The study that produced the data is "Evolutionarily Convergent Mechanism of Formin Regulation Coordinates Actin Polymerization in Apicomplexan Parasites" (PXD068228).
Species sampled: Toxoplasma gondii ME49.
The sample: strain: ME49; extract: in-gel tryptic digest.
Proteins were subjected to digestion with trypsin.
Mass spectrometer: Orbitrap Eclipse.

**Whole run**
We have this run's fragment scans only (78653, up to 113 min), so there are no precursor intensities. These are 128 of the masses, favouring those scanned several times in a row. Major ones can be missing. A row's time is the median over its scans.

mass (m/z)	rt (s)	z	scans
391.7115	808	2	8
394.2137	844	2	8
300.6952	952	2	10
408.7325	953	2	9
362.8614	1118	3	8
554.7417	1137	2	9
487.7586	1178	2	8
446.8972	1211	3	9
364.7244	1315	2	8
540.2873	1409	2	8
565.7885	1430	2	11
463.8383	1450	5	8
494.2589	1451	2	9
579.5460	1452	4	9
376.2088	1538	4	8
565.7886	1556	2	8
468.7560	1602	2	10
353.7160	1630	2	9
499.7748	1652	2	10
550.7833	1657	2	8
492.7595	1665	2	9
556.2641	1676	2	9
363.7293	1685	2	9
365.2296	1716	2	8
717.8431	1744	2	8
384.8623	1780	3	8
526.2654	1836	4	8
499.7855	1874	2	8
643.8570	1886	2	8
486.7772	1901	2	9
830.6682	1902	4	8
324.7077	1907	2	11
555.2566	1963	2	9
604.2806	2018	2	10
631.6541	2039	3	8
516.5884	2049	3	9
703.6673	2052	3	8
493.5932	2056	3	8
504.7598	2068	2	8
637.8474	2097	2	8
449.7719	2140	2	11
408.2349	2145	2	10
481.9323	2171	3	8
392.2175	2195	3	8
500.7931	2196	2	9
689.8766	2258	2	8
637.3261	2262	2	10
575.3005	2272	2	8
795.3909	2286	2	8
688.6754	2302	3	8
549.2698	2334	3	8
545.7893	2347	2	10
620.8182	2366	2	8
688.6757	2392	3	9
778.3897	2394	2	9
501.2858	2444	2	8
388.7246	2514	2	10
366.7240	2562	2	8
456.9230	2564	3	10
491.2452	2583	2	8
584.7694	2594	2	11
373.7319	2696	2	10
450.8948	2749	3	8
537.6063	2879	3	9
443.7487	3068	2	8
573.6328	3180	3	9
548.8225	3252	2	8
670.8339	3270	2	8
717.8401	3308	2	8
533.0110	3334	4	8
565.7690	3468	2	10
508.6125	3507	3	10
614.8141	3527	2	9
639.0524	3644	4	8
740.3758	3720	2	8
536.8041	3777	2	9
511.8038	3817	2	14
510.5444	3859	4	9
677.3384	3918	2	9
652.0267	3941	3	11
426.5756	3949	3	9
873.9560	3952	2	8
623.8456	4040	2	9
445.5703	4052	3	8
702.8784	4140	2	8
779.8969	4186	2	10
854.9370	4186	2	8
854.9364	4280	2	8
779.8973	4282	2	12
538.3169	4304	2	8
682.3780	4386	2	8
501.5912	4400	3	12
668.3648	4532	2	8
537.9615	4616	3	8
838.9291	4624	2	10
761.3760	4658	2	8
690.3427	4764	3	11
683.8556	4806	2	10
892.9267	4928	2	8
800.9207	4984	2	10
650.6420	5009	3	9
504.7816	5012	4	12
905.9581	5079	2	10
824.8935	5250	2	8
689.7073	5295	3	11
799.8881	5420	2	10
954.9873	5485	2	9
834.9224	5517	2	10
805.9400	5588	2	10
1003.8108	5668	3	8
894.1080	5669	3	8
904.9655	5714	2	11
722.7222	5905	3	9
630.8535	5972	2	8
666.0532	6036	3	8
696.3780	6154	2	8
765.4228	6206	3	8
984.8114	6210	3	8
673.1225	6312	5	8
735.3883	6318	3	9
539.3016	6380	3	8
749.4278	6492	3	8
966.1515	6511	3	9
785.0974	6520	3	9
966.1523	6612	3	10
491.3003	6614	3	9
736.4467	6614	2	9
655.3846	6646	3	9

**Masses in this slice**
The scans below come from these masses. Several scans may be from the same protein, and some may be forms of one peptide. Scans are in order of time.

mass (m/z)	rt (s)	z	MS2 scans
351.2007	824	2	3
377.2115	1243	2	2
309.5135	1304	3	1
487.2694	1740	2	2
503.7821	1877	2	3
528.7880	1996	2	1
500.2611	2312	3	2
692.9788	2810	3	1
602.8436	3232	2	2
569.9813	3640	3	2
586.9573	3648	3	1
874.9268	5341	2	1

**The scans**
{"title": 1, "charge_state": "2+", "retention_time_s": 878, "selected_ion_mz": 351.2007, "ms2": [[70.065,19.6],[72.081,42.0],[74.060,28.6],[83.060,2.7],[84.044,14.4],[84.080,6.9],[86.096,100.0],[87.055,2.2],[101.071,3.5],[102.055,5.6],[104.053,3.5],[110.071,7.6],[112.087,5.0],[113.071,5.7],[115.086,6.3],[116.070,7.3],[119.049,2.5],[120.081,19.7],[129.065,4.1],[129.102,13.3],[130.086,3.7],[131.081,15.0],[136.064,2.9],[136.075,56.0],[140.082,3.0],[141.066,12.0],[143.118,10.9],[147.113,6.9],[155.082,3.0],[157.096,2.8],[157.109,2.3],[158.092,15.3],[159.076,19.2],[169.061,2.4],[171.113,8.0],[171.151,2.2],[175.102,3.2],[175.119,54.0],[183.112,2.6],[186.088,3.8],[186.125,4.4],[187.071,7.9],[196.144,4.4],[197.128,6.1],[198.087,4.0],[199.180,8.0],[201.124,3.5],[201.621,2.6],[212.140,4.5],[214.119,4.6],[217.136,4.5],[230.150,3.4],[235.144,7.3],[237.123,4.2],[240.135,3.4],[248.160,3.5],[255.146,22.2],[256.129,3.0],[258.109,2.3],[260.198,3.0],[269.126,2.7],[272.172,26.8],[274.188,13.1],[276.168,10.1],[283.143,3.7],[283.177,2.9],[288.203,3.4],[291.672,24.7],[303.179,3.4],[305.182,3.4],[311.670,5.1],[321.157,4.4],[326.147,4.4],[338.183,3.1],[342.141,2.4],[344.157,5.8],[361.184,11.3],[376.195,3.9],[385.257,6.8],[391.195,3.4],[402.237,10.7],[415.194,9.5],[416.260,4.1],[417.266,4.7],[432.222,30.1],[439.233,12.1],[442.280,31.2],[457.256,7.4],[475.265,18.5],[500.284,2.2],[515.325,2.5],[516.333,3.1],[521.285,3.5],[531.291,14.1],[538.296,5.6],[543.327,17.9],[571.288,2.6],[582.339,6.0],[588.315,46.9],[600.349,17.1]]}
Best candidate: TGTGLPR (very high)
Protein: a variant or close relative of phosphatidylserine decarboxylase (TGME49_269920, S8F4I9)
Peak identities: imm(P) (70.065), a_1+ (74.060), imm(L/I) (86.096), imm(R-NH3) (112.087), a_2+ (131.081), b_2-H2O+ (141.066), GL-CO internal (143.118), y_1-H2O+ (157.109), y_1-NH3+ (158.092), b_2+ (159.076), GL internal (171.113), y_1+ (175.119), y_2-NH3+ (255.146), y_2+ (272.172), y_6-H2O++ (291.672), y_3+ (385.257), y_4+ (442.280), y_5+ (543.327), y_6-H2O+ (582.339), y_6+ (600.349)

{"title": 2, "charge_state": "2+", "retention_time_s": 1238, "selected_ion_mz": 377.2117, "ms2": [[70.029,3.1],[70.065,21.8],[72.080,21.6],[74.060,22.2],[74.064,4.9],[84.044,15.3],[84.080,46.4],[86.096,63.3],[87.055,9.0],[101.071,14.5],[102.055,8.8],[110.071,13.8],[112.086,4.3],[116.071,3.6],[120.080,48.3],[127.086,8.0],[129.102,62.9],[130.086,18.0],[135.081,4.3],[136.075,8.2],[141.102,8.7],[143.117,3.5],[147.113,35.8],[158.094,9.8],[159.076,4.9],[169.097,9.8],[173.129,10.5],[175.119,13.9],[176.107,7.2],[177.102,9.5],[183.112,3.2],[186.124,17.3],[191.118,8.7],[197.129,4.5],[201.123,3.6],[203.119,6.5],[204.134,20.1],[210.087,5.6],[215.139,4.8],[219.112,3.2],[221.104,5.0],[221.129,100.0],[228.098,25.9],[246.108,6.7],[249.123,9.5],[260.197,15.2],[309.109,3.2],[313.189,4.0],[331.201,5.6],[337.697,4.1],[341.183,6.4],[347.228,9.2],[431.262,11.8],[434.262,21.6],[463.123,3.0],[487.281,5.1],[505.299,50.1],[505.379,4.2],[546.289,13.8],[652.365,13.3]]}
Best candidate: TFASSLK (very high)
Protein: phosphatidylserine decarboxylase (TGME49_269920, S8F4I9)
Peak identities: a_1+ (74.060), imm(K-NH3) (84.080), imm(L/I) (86.096), imm(F) (120.080), y_1-H2O+ (129.102), y_1-NH3+ (130.086), y_1+ (147.113), AS internal (159.076), SL-CO internal (173.129), SL-H2O internal (183.112), FA-CO internal (191.118), SL internal (201.123), FA internal (219.112), a_2+ (221.129), ASS-H2O internal (228.098), ASS internal (246.108), b_2+ (249.123), y_2+ (260.197), y_3+ (347.228), y_4+ (434.262), y_5+ (505.299), y_6+ (652.365)

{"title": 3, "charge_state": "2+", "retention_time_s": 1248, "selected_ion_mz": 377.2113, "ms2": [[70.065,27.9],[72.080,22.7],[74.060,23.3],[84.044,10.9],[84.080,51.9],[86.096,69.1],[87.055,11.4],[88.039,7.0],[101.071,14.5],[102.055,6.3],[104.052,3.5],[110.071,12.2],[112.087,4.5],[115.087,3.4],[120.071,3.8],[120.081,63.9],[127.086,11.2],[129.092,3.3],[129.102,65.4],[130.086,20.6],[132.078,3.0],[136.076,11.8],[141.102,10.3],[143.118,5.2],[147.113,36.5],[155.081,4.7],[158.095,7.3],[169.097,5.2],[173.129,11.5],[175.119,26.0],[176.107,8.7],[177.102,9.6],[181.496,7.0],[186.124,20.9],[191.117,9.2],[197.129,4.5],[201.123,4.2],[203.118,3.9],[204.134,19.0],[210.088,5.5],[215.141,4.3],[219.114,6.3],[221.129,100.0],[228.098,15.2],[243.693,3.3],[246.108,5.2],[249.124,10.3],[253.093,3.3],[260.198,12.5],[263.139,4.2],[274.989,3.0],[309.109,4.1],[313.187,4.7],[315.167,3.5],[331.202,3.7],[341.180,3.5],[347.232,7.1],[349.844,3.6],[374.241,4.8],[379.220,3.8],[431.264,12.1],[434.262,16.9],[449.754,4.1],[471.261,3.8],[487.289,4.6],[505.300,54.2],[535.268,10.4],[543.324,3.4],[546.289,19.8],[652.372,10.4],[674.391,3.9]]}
The same precursor as scan 2 and at about the same time. Recurring here: scan 2's b_2+, y_1+, y_2+, y_3+, y_4+, y_5+ and y_6+.
Best candidate: TFASSLK (very high)
Protein: phosphatidylserine decarboxylase (TGME49_269920, S8F4I9)
Peak identities: a_1+ (74.060), imm(K-NH3) (84.080), imm(L/I) (86.096), imm(F) (120.081), y_1-H2O+ (129.102), y_1-NH3+ (130.086), y_1+ (147.113), SL-CO internal (173.129), FA-CO internal (191.117), SL internal (201.123), FA internal (219.114), a_2+ (221.129), ASS-H2O internal (228.098), ASS internal (246.108), b_2+ (249.124), y_2+ (260.198), y_3+ (347.232), y_4+ (434.262), y_5-H2O+ (487.289), y_5+ (505.300), y_6+ (652.372)

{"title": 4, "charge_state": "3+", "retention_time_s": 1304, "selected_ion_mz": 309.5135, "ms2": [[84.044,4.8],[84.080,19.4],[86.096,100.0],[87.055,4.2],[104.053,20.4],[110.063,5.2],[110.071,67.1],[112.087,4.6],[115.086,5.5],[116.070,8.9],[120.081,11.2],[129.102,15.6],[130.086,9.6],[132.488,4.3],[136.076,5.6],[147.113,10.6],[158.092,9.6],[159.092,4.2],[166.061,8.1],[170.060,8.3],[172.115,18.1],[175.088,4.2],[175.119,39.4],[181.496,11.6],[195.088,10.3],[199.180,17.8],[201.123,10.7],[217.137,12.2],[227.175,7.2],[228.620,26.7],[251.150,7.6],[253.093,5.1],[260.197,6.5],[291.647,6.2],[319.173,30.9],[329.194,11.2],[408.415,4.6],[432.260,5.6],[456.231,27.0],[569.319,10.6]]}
Best candidate: MILIHGSR (moderate)
Peak identities: imm(L/I) (86.096), imm(M) (104.053), imm(H) (110.071), imm(R-NH3) (112.087), y_1-NH3+ (158.092), y_1+ (175.119), HG internal (195.088), IL-CO internal (199.180), a_2+ (217.137), IL internal (227.175), y_4++ (228.620), IH internal (251.150), y_3+ (319.173), y_4+ (456.231), y_5+ (569.319)

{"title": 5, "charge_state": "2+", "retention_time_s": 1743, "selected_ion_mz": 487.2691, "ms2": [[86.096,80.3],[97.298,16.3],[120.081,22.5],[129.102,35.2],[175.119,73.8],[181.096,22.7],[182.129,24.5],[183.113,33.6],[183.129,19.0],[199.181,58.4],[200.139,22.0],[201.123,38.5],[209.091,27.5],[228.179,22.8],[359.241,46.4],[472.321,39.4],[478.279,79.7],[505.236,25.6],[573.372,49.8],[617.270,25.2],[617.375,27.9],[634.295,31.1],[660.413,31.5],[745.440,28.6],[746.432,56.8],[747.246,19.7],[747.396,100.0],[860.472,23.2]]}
Best candidate: EPSSTLAIR (very high)
Protein: phosphatidylserine decarboxylase (TGME49_269920, S8F4I9)
Peak identities: imm(L/I) (86.096), y_1+ (175.119), b_2-H2O+ (209.091), y_3+ (359.241), y_4+ (472.321), y_5+ (573.372)

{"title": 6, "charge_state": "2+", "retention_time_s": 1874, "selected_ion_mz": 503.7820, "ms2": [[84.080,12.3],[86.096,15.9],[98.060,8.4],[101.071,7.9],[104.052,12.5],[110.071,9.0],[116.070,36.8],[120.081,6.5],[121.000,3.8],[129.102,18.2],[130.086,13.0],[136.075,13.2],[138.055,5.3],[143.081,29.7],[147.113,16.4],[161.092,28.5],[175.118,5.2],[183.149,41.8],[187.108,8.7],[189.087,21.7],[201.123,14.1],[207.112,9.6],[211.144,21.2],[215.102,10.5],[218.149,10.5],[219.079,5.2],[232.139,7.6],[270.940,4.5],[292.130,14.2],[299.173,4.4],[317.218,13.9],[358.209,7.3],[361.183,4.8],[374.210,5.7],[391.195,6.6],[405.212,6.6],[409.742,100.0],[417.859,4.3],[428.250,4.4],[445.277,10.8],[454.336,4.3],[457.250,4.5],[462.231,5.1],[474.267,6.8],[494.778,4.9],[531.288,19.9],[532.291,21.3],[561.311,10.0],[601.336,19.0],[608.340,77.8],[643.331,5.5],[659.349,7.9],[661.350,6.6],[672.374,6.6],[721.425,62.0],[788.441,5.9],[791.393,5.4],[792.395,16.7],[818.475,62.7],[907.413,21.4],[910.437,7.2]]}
Best candidate: STPLYQVAK (very high)
Protein: phosphatidylserine decarboxylase (TGME49_269920, S8F4I9)
Peak identities: imm(K-NH3) (84.080), imm(L/I) (86.096), imm(Q) (101.071), y_1-H2O+ (129.102), y_1-NH3+ (130.086), imm(Y) (136.075), y_1+ (147.113), a_2+ (161.092), PL-CO internal (183.149), b_2+ (189.087), y_2-NH3+ (201.123), PL internal (211.144), y_2+ (218.149), YQ internal (292.130), QVA internal (299.173), y_3+ (317.218), PLY internal (374.210), YQV internal (391.195), LYQ internal (405.212), y_7++ (409.742), y_4-NH3+ (428.250), y_4+ (445.277), YQVA internal (462.231), prec-H2O++ (494.778), PLYQV internal (601.336), y_5+ (608.340), PLYQVA internal (672.374), y_6+ (721.425), y_7+ (818.475)
Looks chimeric with: VDMQGIEGR, 2+, precursor 502.75. Ions: y_1+ (175.118), b_2+ (215.102), y_2+ (232.139), y_3+ (361.183), y_4+ (474.267), y_5+ (531.288), y_6+ (659.349)

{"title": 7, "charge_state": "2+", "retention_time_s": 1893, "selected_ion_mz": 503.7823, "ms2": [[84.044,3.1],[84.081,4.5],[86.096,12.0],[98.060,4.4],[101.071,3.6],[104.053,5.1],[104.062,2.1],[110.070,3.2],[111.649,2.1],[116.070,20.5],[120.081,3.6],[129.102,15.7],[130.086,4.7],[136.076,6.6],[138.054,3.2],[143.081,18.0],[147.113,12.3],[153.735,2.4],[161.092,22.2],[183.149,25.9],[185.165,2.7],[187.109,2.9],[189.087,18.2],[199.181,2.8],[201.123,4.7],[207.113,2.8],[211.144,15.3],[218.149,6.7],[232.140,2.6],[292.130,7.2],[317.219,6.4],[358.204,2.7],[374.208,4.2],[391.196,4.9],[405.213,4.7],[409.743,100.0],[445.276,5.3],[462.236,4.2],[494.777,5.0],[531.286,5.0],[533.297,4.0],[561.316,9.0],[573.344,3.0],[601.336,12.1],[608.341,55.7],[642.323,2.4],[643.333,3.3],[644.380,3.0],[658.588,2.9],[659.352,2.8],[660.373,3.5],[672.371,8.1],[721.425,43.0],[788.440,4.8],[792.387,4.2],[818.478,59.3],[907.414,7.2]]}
Same precursor as scan 6 and at about the same time. Recurring here: that scan's y_1+, y_2+, y_3+, y_4+, y_5+, y_6+, y_7+ and y_7++.
Best candidate: STPLYQVAK (very high)
Protein: phosphatidylserine decarboxylase (TGME49_269920, S8F4I9)
Peak identities: imm(Q-NH3) (84.044), imm(K-NH3) (84.081), imm(L/I) (86.096), imm(Q) (101.071), y_1-H2O+ (129.102), y_1-NH3+ (130.086), imm(Y) (136.076), y_1+ (147.113), a_2+ (161.092), PL-CO internal (183.149), b_2+ (189.087), y_2-NH3+ (201.123), PL internal (211.144), y_2+ (218.149), YQ internal (292.130), y_3+ (317.219), PLY internal (374.208), YQV internal (391.196), LYQ internal (405.213), y_7++ (409.743), y_4+ (445.276), YQVA internal (462.236), prec-H2O++ (494.777), PLYQV internal (601.336), y_5+ (608.341), PLYQVA internal (672.371), y_6+ (721.425), y_7+ (818.478)

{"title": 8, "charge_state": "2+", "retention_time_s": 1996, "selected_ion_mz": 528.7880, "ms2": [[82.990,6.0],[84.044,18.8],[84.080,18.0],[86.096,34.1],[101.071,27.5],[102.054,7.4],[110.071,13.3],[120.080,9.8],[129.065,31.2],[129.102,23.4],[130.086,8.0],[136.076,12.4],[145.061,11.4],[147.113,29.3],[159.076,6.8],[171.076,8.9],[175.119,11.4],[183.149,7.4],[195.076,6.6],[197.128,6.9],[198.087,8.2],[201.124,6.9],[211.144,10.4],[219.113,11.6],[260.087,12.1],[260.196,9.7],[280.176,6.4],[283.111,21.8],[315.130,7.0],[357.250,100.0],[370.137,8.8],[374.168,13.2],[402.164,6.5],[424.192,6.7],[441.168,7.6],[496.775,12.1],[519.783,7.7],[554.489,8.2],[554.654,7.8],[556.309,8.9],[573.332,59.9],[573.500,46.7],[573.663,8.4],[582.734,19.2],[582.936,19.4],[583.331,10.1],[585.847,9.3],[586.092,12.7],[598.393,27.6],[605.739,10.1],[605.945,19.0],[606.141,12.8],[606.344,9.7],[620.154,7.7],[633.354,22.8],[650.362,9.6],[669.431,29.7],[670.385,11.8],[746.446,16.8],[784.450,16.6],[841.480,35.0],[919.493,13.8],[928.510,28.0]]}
Best candidate: GASGDAAGIPLK (very high)
Protein: Notchless, putative (TGME49_215740, S8G472)
Peak identities: imm(K-NH3) (84.080), imm(L/I) (86.096), a_2+ (101.071), b_2+ (129.065), y_1-H2O+ (129.102), y_1-NH3+ (130.086), y_1+ (147.113), b_3-H2O+ (198.087), SGD internal (260.087), y_2+ (260.196), GDAA internal (315.130), y_3+ (357.250), b_5-H2O+ (370.137), b_6-H2O+ (441.168), prec-H2O++ (519.783), y_6+ (598.393), y_7+ (669.431), y_8+ (784.450), y_9+ (841.480), y_10+ (928.510)

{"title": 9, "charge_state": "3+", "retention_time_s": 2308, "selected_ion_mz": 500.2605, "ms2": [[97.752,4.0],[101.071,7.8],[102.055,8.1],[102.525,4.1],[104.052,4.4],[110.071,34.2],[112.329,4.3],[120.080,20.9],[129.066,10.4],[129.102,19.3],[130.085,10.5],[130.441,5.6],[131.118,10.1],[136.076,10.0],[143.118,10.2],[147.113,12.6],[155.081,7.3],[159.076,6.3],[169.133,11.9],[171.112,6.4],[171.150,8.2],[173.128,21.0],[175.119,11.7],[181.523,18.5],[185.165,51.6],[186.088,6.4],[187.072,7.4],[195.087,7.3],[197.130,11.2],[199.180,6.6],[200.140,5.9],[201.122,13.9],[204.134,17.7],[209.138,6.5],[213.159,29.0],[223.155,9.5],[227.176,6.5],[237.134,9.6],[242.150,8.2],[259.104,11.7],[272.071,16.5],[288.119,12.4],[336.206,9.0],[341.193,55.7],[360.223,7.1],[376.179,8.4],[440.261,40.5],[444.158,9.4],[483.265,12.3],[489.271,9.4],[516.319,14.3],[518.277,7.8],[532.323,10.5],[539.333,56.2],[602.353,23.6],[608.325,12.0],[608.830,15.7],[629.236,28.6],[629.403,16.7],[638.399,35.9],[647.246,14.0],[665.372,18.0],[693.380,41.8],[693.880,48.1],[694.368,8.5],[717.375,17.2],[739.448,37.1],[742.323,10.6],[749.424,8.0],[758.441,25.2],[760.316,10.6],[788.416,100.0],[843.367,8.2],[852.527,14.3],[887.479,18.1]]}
Best candidate: QC[Carbamidomethyl]ATGELTVVVHGK (very high)
Protein: phosphatidylserine decarboxylase (TGME49_269920, S8F4I9)
Peak identities: a_1+ (101.071), imm(E) (102.055), imm(H) (110.071), y_1-H2O+ (129.102), y_1-NH3+ (130.085), y_1+ (147.113), y_2+ (204.134), b_2-NH3+ (272.071), TGE internal (288.119), VVH internal (336.206), y_3+ (341.193), y_4+ (440.261), b_4-NH3+ (444.158), y_5+ (539.333), b_6-H2O+ (629.236), y_6+ (638.399), b_6+ (647.246), y_7+ (739.448), b_7-H2O+ (742.323), b_8-H2O+ (843.367), y_8+ (852.527)
Looks chimeric with: IVADIEAAAK, 2+, precursor 500.79. Ions: b_2+ (213.159), y_4+ (360.223), y_6+ (602.353), y_7+ (717.375), y_8+ (788.416), y_9+ (887.479)

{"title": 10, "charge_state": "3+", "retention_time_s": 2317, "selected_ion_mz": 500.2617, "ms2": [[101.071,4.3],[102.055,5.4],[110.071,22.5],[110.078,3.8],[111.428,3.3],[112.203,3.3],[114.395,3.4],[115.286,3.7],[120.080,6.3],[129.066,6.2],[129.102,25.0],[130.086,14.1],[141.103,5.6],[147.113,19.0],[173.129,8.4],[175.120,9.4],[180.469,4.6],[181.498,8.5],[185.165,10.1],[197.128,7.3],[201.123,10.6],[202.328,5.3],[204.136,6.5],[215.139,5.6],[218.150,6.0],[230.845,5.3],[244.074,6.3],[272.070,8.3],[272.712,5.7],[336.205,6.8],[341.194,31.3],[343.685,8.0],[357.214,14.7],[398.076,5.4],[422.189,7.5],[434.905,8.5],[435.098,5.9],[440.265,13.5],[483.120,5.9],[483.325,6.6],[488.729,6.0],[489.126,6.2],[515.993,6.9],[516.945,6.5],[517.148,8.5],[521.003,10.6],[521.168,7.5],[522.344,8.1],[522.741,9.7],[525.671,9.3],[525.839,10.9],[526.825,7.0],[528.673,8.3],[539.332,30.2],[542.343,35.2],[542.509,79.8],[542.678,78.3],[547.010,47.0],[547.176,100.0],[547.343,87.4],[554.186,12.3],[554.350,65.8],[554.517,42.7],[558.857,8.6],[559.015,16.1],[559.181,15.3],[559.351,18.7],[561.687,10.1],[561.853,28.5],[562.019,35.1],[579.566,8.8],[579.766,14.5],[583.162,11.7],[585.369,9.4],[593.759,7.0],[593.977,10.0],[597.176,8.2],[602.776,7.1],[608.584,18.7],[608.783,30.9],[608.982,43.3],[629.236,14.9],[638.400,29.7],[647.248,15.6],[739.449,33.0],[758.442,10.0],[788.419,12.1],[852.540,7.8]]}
The same precursor as scan 9 and at about the same time. Recurring here: scan 9's y_1+, y_2+, y_3+, y_4+, y_5+, y_6+, y_7+ and y_8+.
Best candidate: QC[Carbamidomethyl]ATGELTVVVHGK (very high)
Protein: phosphatidylserine decarboxylase (TGME49_269920, S8F4I9)
Peak identities: a_1+ (101.071), imm(E) (102.055), imm(H) (110.071), y_1-H2O+ (129.102), y_1-NH3+ (130.086), y_1+ (147.113), y_2+ (204.136), b_2-NH3+ (272.070), y_3+ (341.194), y_4+ (440.265), y_5+ (539.332), b_6-H2O+ (629.236), y_6+ (638.400), b_6+ (647.248), y_7+ (739.449), y_8+ (852.540)

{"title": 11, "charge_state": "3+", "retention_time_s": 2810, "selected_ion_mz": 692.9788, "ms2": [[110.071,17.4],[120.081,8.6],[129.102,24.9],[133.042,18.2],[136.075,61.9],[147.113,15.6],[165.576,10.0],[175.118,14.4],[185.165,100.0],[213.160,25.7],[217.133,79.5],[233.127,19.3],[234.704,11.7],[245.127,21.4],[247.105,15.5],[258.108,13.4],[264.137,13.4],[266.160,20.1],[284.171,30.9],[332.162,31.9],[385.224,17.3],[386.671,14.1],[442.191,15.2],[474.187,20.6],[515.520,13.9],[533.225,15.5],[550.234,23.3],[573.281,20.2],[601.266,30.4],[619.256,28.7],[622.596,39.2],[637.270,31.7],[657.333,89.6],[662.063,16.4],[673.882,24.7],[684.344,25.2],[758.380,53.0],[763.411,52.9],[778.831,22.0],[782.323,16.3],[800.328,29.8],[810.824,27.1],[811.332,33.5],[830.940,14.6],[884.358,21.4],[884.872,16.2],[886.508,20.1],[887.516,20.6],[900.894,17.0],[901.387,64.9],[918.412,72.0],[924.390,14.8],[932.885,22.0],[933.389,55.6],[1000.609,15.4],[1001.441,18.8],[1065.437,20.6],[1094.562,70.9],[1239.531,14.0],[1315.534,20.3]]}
Best candidate: LVPFSAM[Oxidation]SYM[Oxidation]C[Carbamidomethyl]TGSQTHK (very high)
Protein: phosphatidylserine decarboxylase (TGME49_269920, S8F4I9)
Peak identities: imm(H) (110.071), imm(F) (120.081), y_1-H2O+ (129.102), imm(C(cam)) (133.042), imm(Y) (136.075), y_1+ (147.113), a_2+ (185.165), b_2+ (213.160), PF-CO internal (217.133), PF internal (245.127), y_2-H2O+ (266.160), y_2+ (284.171), PFS internal (332.162), y_3+ (385.224), y_9++ (533.225), PFSAM[Oxidation] internal (550.234), y_6+ (657.333), y_7+ (758.380), y_14-CH4SO++ (778.831), y_14++ (810.824), y_14++ isotope (811.332), y_15++ (884.358), y_8-NH3+ (901.387), y_8+ (918.412), y_16++ (932.885), y_9-CH4SO+ (1001.441), y_9+ (1065.437), y_11+ (1315.534)

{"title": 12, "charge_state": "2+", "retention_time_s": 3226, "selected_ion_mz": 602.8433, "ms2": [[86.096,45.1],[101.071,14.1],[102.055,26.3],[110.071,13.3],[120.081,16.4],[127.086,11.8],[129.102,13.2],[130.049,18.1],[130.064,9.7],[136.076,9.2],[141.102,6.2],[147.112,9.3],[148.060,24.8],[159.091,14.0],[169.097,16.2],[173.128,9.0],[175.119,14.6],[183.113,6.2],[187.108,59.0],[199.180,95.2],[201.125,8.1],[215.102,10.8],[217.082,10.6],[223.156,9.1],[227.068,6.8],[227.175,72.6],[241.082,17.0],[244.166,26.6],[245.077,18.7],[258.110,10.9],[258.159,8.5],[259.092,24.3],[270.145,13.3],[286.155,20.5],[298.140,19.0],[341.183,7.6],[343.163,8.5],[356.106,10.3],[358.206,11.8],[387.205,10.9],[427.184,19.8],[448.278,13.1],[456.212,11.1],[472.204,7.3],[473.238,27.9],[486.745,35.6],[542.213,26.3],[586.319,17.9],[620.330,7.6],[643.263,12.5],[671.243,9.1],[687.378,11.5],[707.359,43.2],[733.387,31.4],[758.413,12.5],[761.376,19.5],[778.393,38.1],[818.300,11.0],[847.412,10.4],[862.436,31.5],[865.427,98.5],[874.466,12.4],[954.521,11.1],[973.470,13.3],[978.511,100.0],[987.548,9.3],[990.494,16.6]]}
Best candidate: LLLSASGDSTLK (very high)
Protein: Notchless, putative (TGME49_215740, S8G472)
Peak identities: imm(L/I) (86.096), y_1-H2O+ (129.102), y_1+ (147.112), a_2+ (199.180), b_2+ (227.175), y_4+ (448.278), y_6+ (620.330), y_7+ (707.359), y_8-NH3+ (761.376), y_8+ (778.393), y_9-H2O+ (847.412), y_9+ (865.427), y_10+ (978.511)

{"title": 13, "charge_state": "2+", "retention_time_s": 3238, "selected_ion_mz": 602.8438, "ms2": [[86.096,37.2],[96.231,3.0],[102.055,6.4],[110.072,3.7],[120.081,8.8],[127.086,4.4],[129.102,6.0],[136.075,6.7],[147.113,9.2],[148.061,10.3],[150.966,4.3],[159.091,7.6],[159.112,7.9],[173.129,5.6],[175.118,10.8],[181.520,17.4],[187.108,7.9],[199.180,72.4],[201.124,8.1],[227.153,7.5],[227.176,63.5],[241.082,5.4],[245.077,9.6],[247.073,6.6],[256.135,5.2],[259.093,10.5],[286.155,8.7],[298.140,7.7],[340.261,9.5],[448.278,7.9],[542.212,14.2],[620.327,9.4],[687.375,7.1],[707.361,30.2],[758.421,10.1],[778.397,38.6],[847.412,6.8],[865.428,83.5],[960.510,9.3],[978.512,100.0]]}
Same precursor as scan 12 and at about the same time. Shared peaks include that scan's b_2+, y_1+, y_4+, y_6+, y_7+, y_8+, y_9+ and y_10+.
Best candidate: LLLSASGDSTLK (very high)
Protein: Notchless, putative (TGME49_215740, S8G472)
Peak identities: imm(L/I) (86.096), y_1-H2O+ (129.102), y_1+ (147.113), LS-CO internal (173.129), a_2+ (199.180), LS internal (201.124), b_2+ (227.176), b_3+ (340.261), y_4+ (448.278), y_6+ (620.327), y_7+ (707.361), y_8+ (778.397), y_9-H2O+ (847.412), y_9+ (865.428), y_10-H2O+ (960.510), y_10+ (978.512)

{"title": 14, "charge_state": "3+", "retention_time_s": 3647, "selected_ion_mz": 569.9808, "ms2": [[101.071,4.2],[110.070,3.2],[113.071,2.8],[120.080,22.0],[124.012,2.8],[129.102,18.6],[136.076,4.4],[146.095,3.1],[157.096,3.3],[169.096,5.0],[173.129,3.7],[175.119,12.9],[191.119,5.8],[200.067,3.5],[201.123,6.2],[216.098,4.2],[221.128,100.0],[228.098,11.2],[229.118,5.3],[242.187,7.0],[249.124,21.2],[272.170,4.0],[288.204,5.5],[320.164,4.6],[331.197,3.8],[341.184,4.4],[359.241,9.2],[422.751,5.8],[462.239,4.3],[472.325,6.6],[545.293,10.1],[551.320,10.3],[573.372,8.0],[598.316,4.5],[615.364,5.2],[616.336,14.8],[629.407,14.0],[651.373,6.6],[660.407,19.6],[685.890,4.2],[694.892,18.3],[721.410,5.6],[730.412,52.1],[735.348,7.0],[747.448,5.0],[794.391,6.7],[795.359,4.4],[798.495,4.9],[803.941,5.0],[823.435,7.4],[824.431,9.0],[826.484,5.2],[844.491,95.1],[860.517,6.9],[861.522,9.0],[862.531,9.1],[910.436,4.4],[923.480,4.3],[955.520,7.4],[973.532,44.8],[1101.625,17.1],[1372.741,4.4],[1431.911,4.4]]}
Relative to scan 5, this peptide measures about 734.40 Da heavier. The peaks in common include scan 5's y_1+, y_3+, y_4+ and y_5+.
Best candidate: TFASSLKEPSSTLAIR (very high)
Protein: phosphatidylserine decarboxylase (TGME49_269920, S8F4I9)
Peak identities: imm(F) (120.080), SL-CO internal (173.129), y_1+ (175.119), SL internal (201.123), a_2+ (221.128), LK internal (242.187), b_2+ (249.124), y_2+ (288.204), b_3+ (320.164), y_3+ (359.241), y_8++ (422.751), y_4+ (472.325), y_10++ (551.320), y_5+ (573.372), y_12++ (651.373), y_6+ (660.407), y_13-H2O++ (685.890), y_13++ (694.892), y_14-H2O++ (721.410), y_14++ (730.412), y_7+ (747.448), y_15++ (803.941), y_8-H2O+ (826.484), y_8+ (844.491), y_9-H2O+ (955.520), y_9+ (973.532), y_10+ (1101.625)

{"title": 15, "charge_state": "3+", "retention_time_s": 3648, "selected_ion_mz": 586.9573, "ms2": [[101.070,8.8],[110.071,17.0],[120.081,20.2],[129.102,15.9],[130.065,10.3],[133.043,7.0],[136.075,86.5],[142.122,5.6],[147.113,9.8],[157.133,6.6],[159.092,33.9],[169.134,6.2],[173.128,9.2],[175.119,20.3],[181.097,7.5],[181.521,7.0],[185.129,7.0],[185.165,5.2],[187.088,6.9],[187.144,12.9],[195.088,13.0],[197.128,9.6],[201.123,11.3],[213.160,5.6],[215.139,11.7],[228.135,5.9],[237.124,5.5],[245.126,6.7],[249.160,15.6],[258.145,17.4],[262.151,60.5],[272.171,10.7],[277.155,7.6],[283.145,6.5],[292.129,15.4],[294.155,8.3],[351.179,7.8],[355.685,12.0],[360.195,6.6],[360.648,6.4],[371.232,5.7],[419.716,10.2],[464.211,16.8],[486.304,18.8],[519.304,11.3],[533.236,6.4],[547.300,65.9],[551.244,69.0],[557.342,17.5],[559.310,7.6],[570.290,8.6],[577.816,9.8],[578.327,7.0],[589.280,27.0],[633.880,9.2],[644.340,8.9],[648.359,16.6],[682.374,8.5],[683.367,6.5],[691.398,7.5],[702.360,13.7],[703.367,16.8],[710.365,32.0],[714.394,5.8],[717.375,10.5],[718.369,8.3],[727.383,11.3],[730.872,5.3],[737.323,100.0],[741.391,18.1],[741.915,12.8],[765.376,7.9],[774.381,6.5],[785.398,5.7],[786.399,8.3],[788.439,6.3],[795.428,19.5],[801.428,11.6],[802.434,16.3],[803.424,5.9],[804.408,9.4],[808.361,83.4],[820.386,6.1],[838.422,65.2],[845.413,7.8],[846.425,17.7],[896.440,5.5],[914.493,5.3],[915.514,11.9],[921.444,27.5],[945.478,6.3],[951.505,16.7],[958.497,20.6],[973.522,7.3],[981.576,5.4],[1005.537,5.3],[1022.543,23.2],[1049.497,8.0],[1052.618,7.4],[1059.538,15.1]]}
Best candidate: GHVGPVYQLAWSSDSR (very high)
Protein: Notchless, putative (TGME49_215740, S8G472)
Peak identities: imm(Q) (101.070), imm(H) (110.071), imm(Y) (136.075), LA-CO internal (157.133), imm(W) (159.092), PV-CO internal (169.134), y_1+ (175.119), LA internal (185.129), b_2+ (195.088), PV internal (197.128), y_2-NH3+ (245.126), y_2+ (262.151), YQ internal (292.129), b_3+ (294.155), b_4+ (351.179), b_7++ (355.685), PVY internal (360.195), y_6-NH3++ (360.648), b_8++ (419.716), y_4+ (464.211), a_6+ (519.304), y_5-H2O+ (533.236), b_6+ (547.300), y_5+ (551.244), b_7+ (710.365), y_6+ (737.323), y_14-NH3++ (774.381), y_7+ (808.361), b_8+ (838.422), y_8+ (921.444), b_9+ (951.505), b_10+ (1022.543), y_9+ (1049.497)

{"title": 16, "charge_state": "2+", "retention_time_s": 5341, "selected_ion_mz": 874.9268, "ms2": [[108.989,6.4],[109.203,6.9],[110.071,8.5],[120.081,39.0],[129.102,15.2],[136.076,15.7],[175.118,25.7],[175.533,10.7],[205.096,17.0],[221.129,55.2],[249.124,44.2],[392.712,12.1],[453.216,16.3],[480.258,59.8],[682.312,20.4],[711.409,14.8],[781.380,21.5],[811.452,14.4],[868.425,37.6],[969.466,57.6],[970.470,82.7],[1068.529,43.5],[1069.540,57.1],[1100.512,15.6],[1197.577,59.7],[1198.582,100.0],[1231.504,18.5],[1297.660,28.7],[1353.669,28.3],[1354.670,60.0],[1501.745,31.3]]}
Best candidate: TFFGVEVTSVSDGTFR (very high)
Protein: phosphatidylserine decarboxylase (TGME49_269920, S8F4I9)
Peak identities: imm(F) (120.081), y_1+ (175.118), FG internal (205.096), a_2+ (221.129), b_2+ (249.124), b_4+ (453.216), y_4+ (480.258), y_6+ (682.312), y_7+ (781.380), y_8+ (868.425), y_9+ (969.466), y_10+ (1068.529), y_10+ isotope (1069.540), y_11+ (1197.577), y_13+ (1353.669)

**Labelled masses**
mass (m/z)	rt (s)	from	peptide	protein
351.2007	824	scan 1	TGTGLPR	a variant or close relative of phosphatidylserine decarboxylase (S8F4I9)
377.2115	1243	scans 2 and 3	TFASSLK	phosphatidylserine decarboxylase (S8F4I9)
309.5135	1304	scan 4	MILIHGSR (uncertain)	-
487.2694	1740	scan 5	EPSSTLAIR	phosphatidylserine decarboxylase (S8F4I9)
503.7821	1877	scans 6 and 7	STPLYQVAK	phosphatidylserine decarboxylase (S8F4I9)
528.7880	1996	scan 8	GASGDAAGIPLK	Notchless, putative (S8G472)
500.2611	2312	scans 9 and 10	QC[Carbamidomethyl]ATGELTVVVHGK	phosphatidylserine decarboxylase (S8F4I9)
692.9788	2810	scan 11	LVPFSAM[Oxidation]SYM[Oxidation]C[Carbamidomethyl]TGSQTHK	phosphatidylserine decarboxylase (S8F4I9)
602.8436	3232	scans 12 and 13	LLLSASGDSTLK	Notchless, putative (S8G472)
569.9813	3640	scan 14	TFASSLKEPSSTLAIR	phosphatidylserine decarboxylase (S8F4I9)
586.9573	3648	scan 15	GHVGPVYQLAWSSDSR	Notchless, putative (S8G472)
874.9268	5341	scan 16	TFFGVEVTSVSDGTFR	phosphatidylserine decarboxylase (S8F4I9)

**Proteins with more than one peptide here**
- Scans 1, 2, 3, 5, 6, 7, 9, 10, 11, 14 and 16: 8 peptides of phosphatidylserine decarboxylase (TGME49_269920, S8F4I9) or of its close relatives.
- Scans 8, 12, 13 and 15: 3 peptides of Notchless, putative (TGME49_215740, S8G472). These scans cover residues 214-225 and 454-481 of its 527 residues.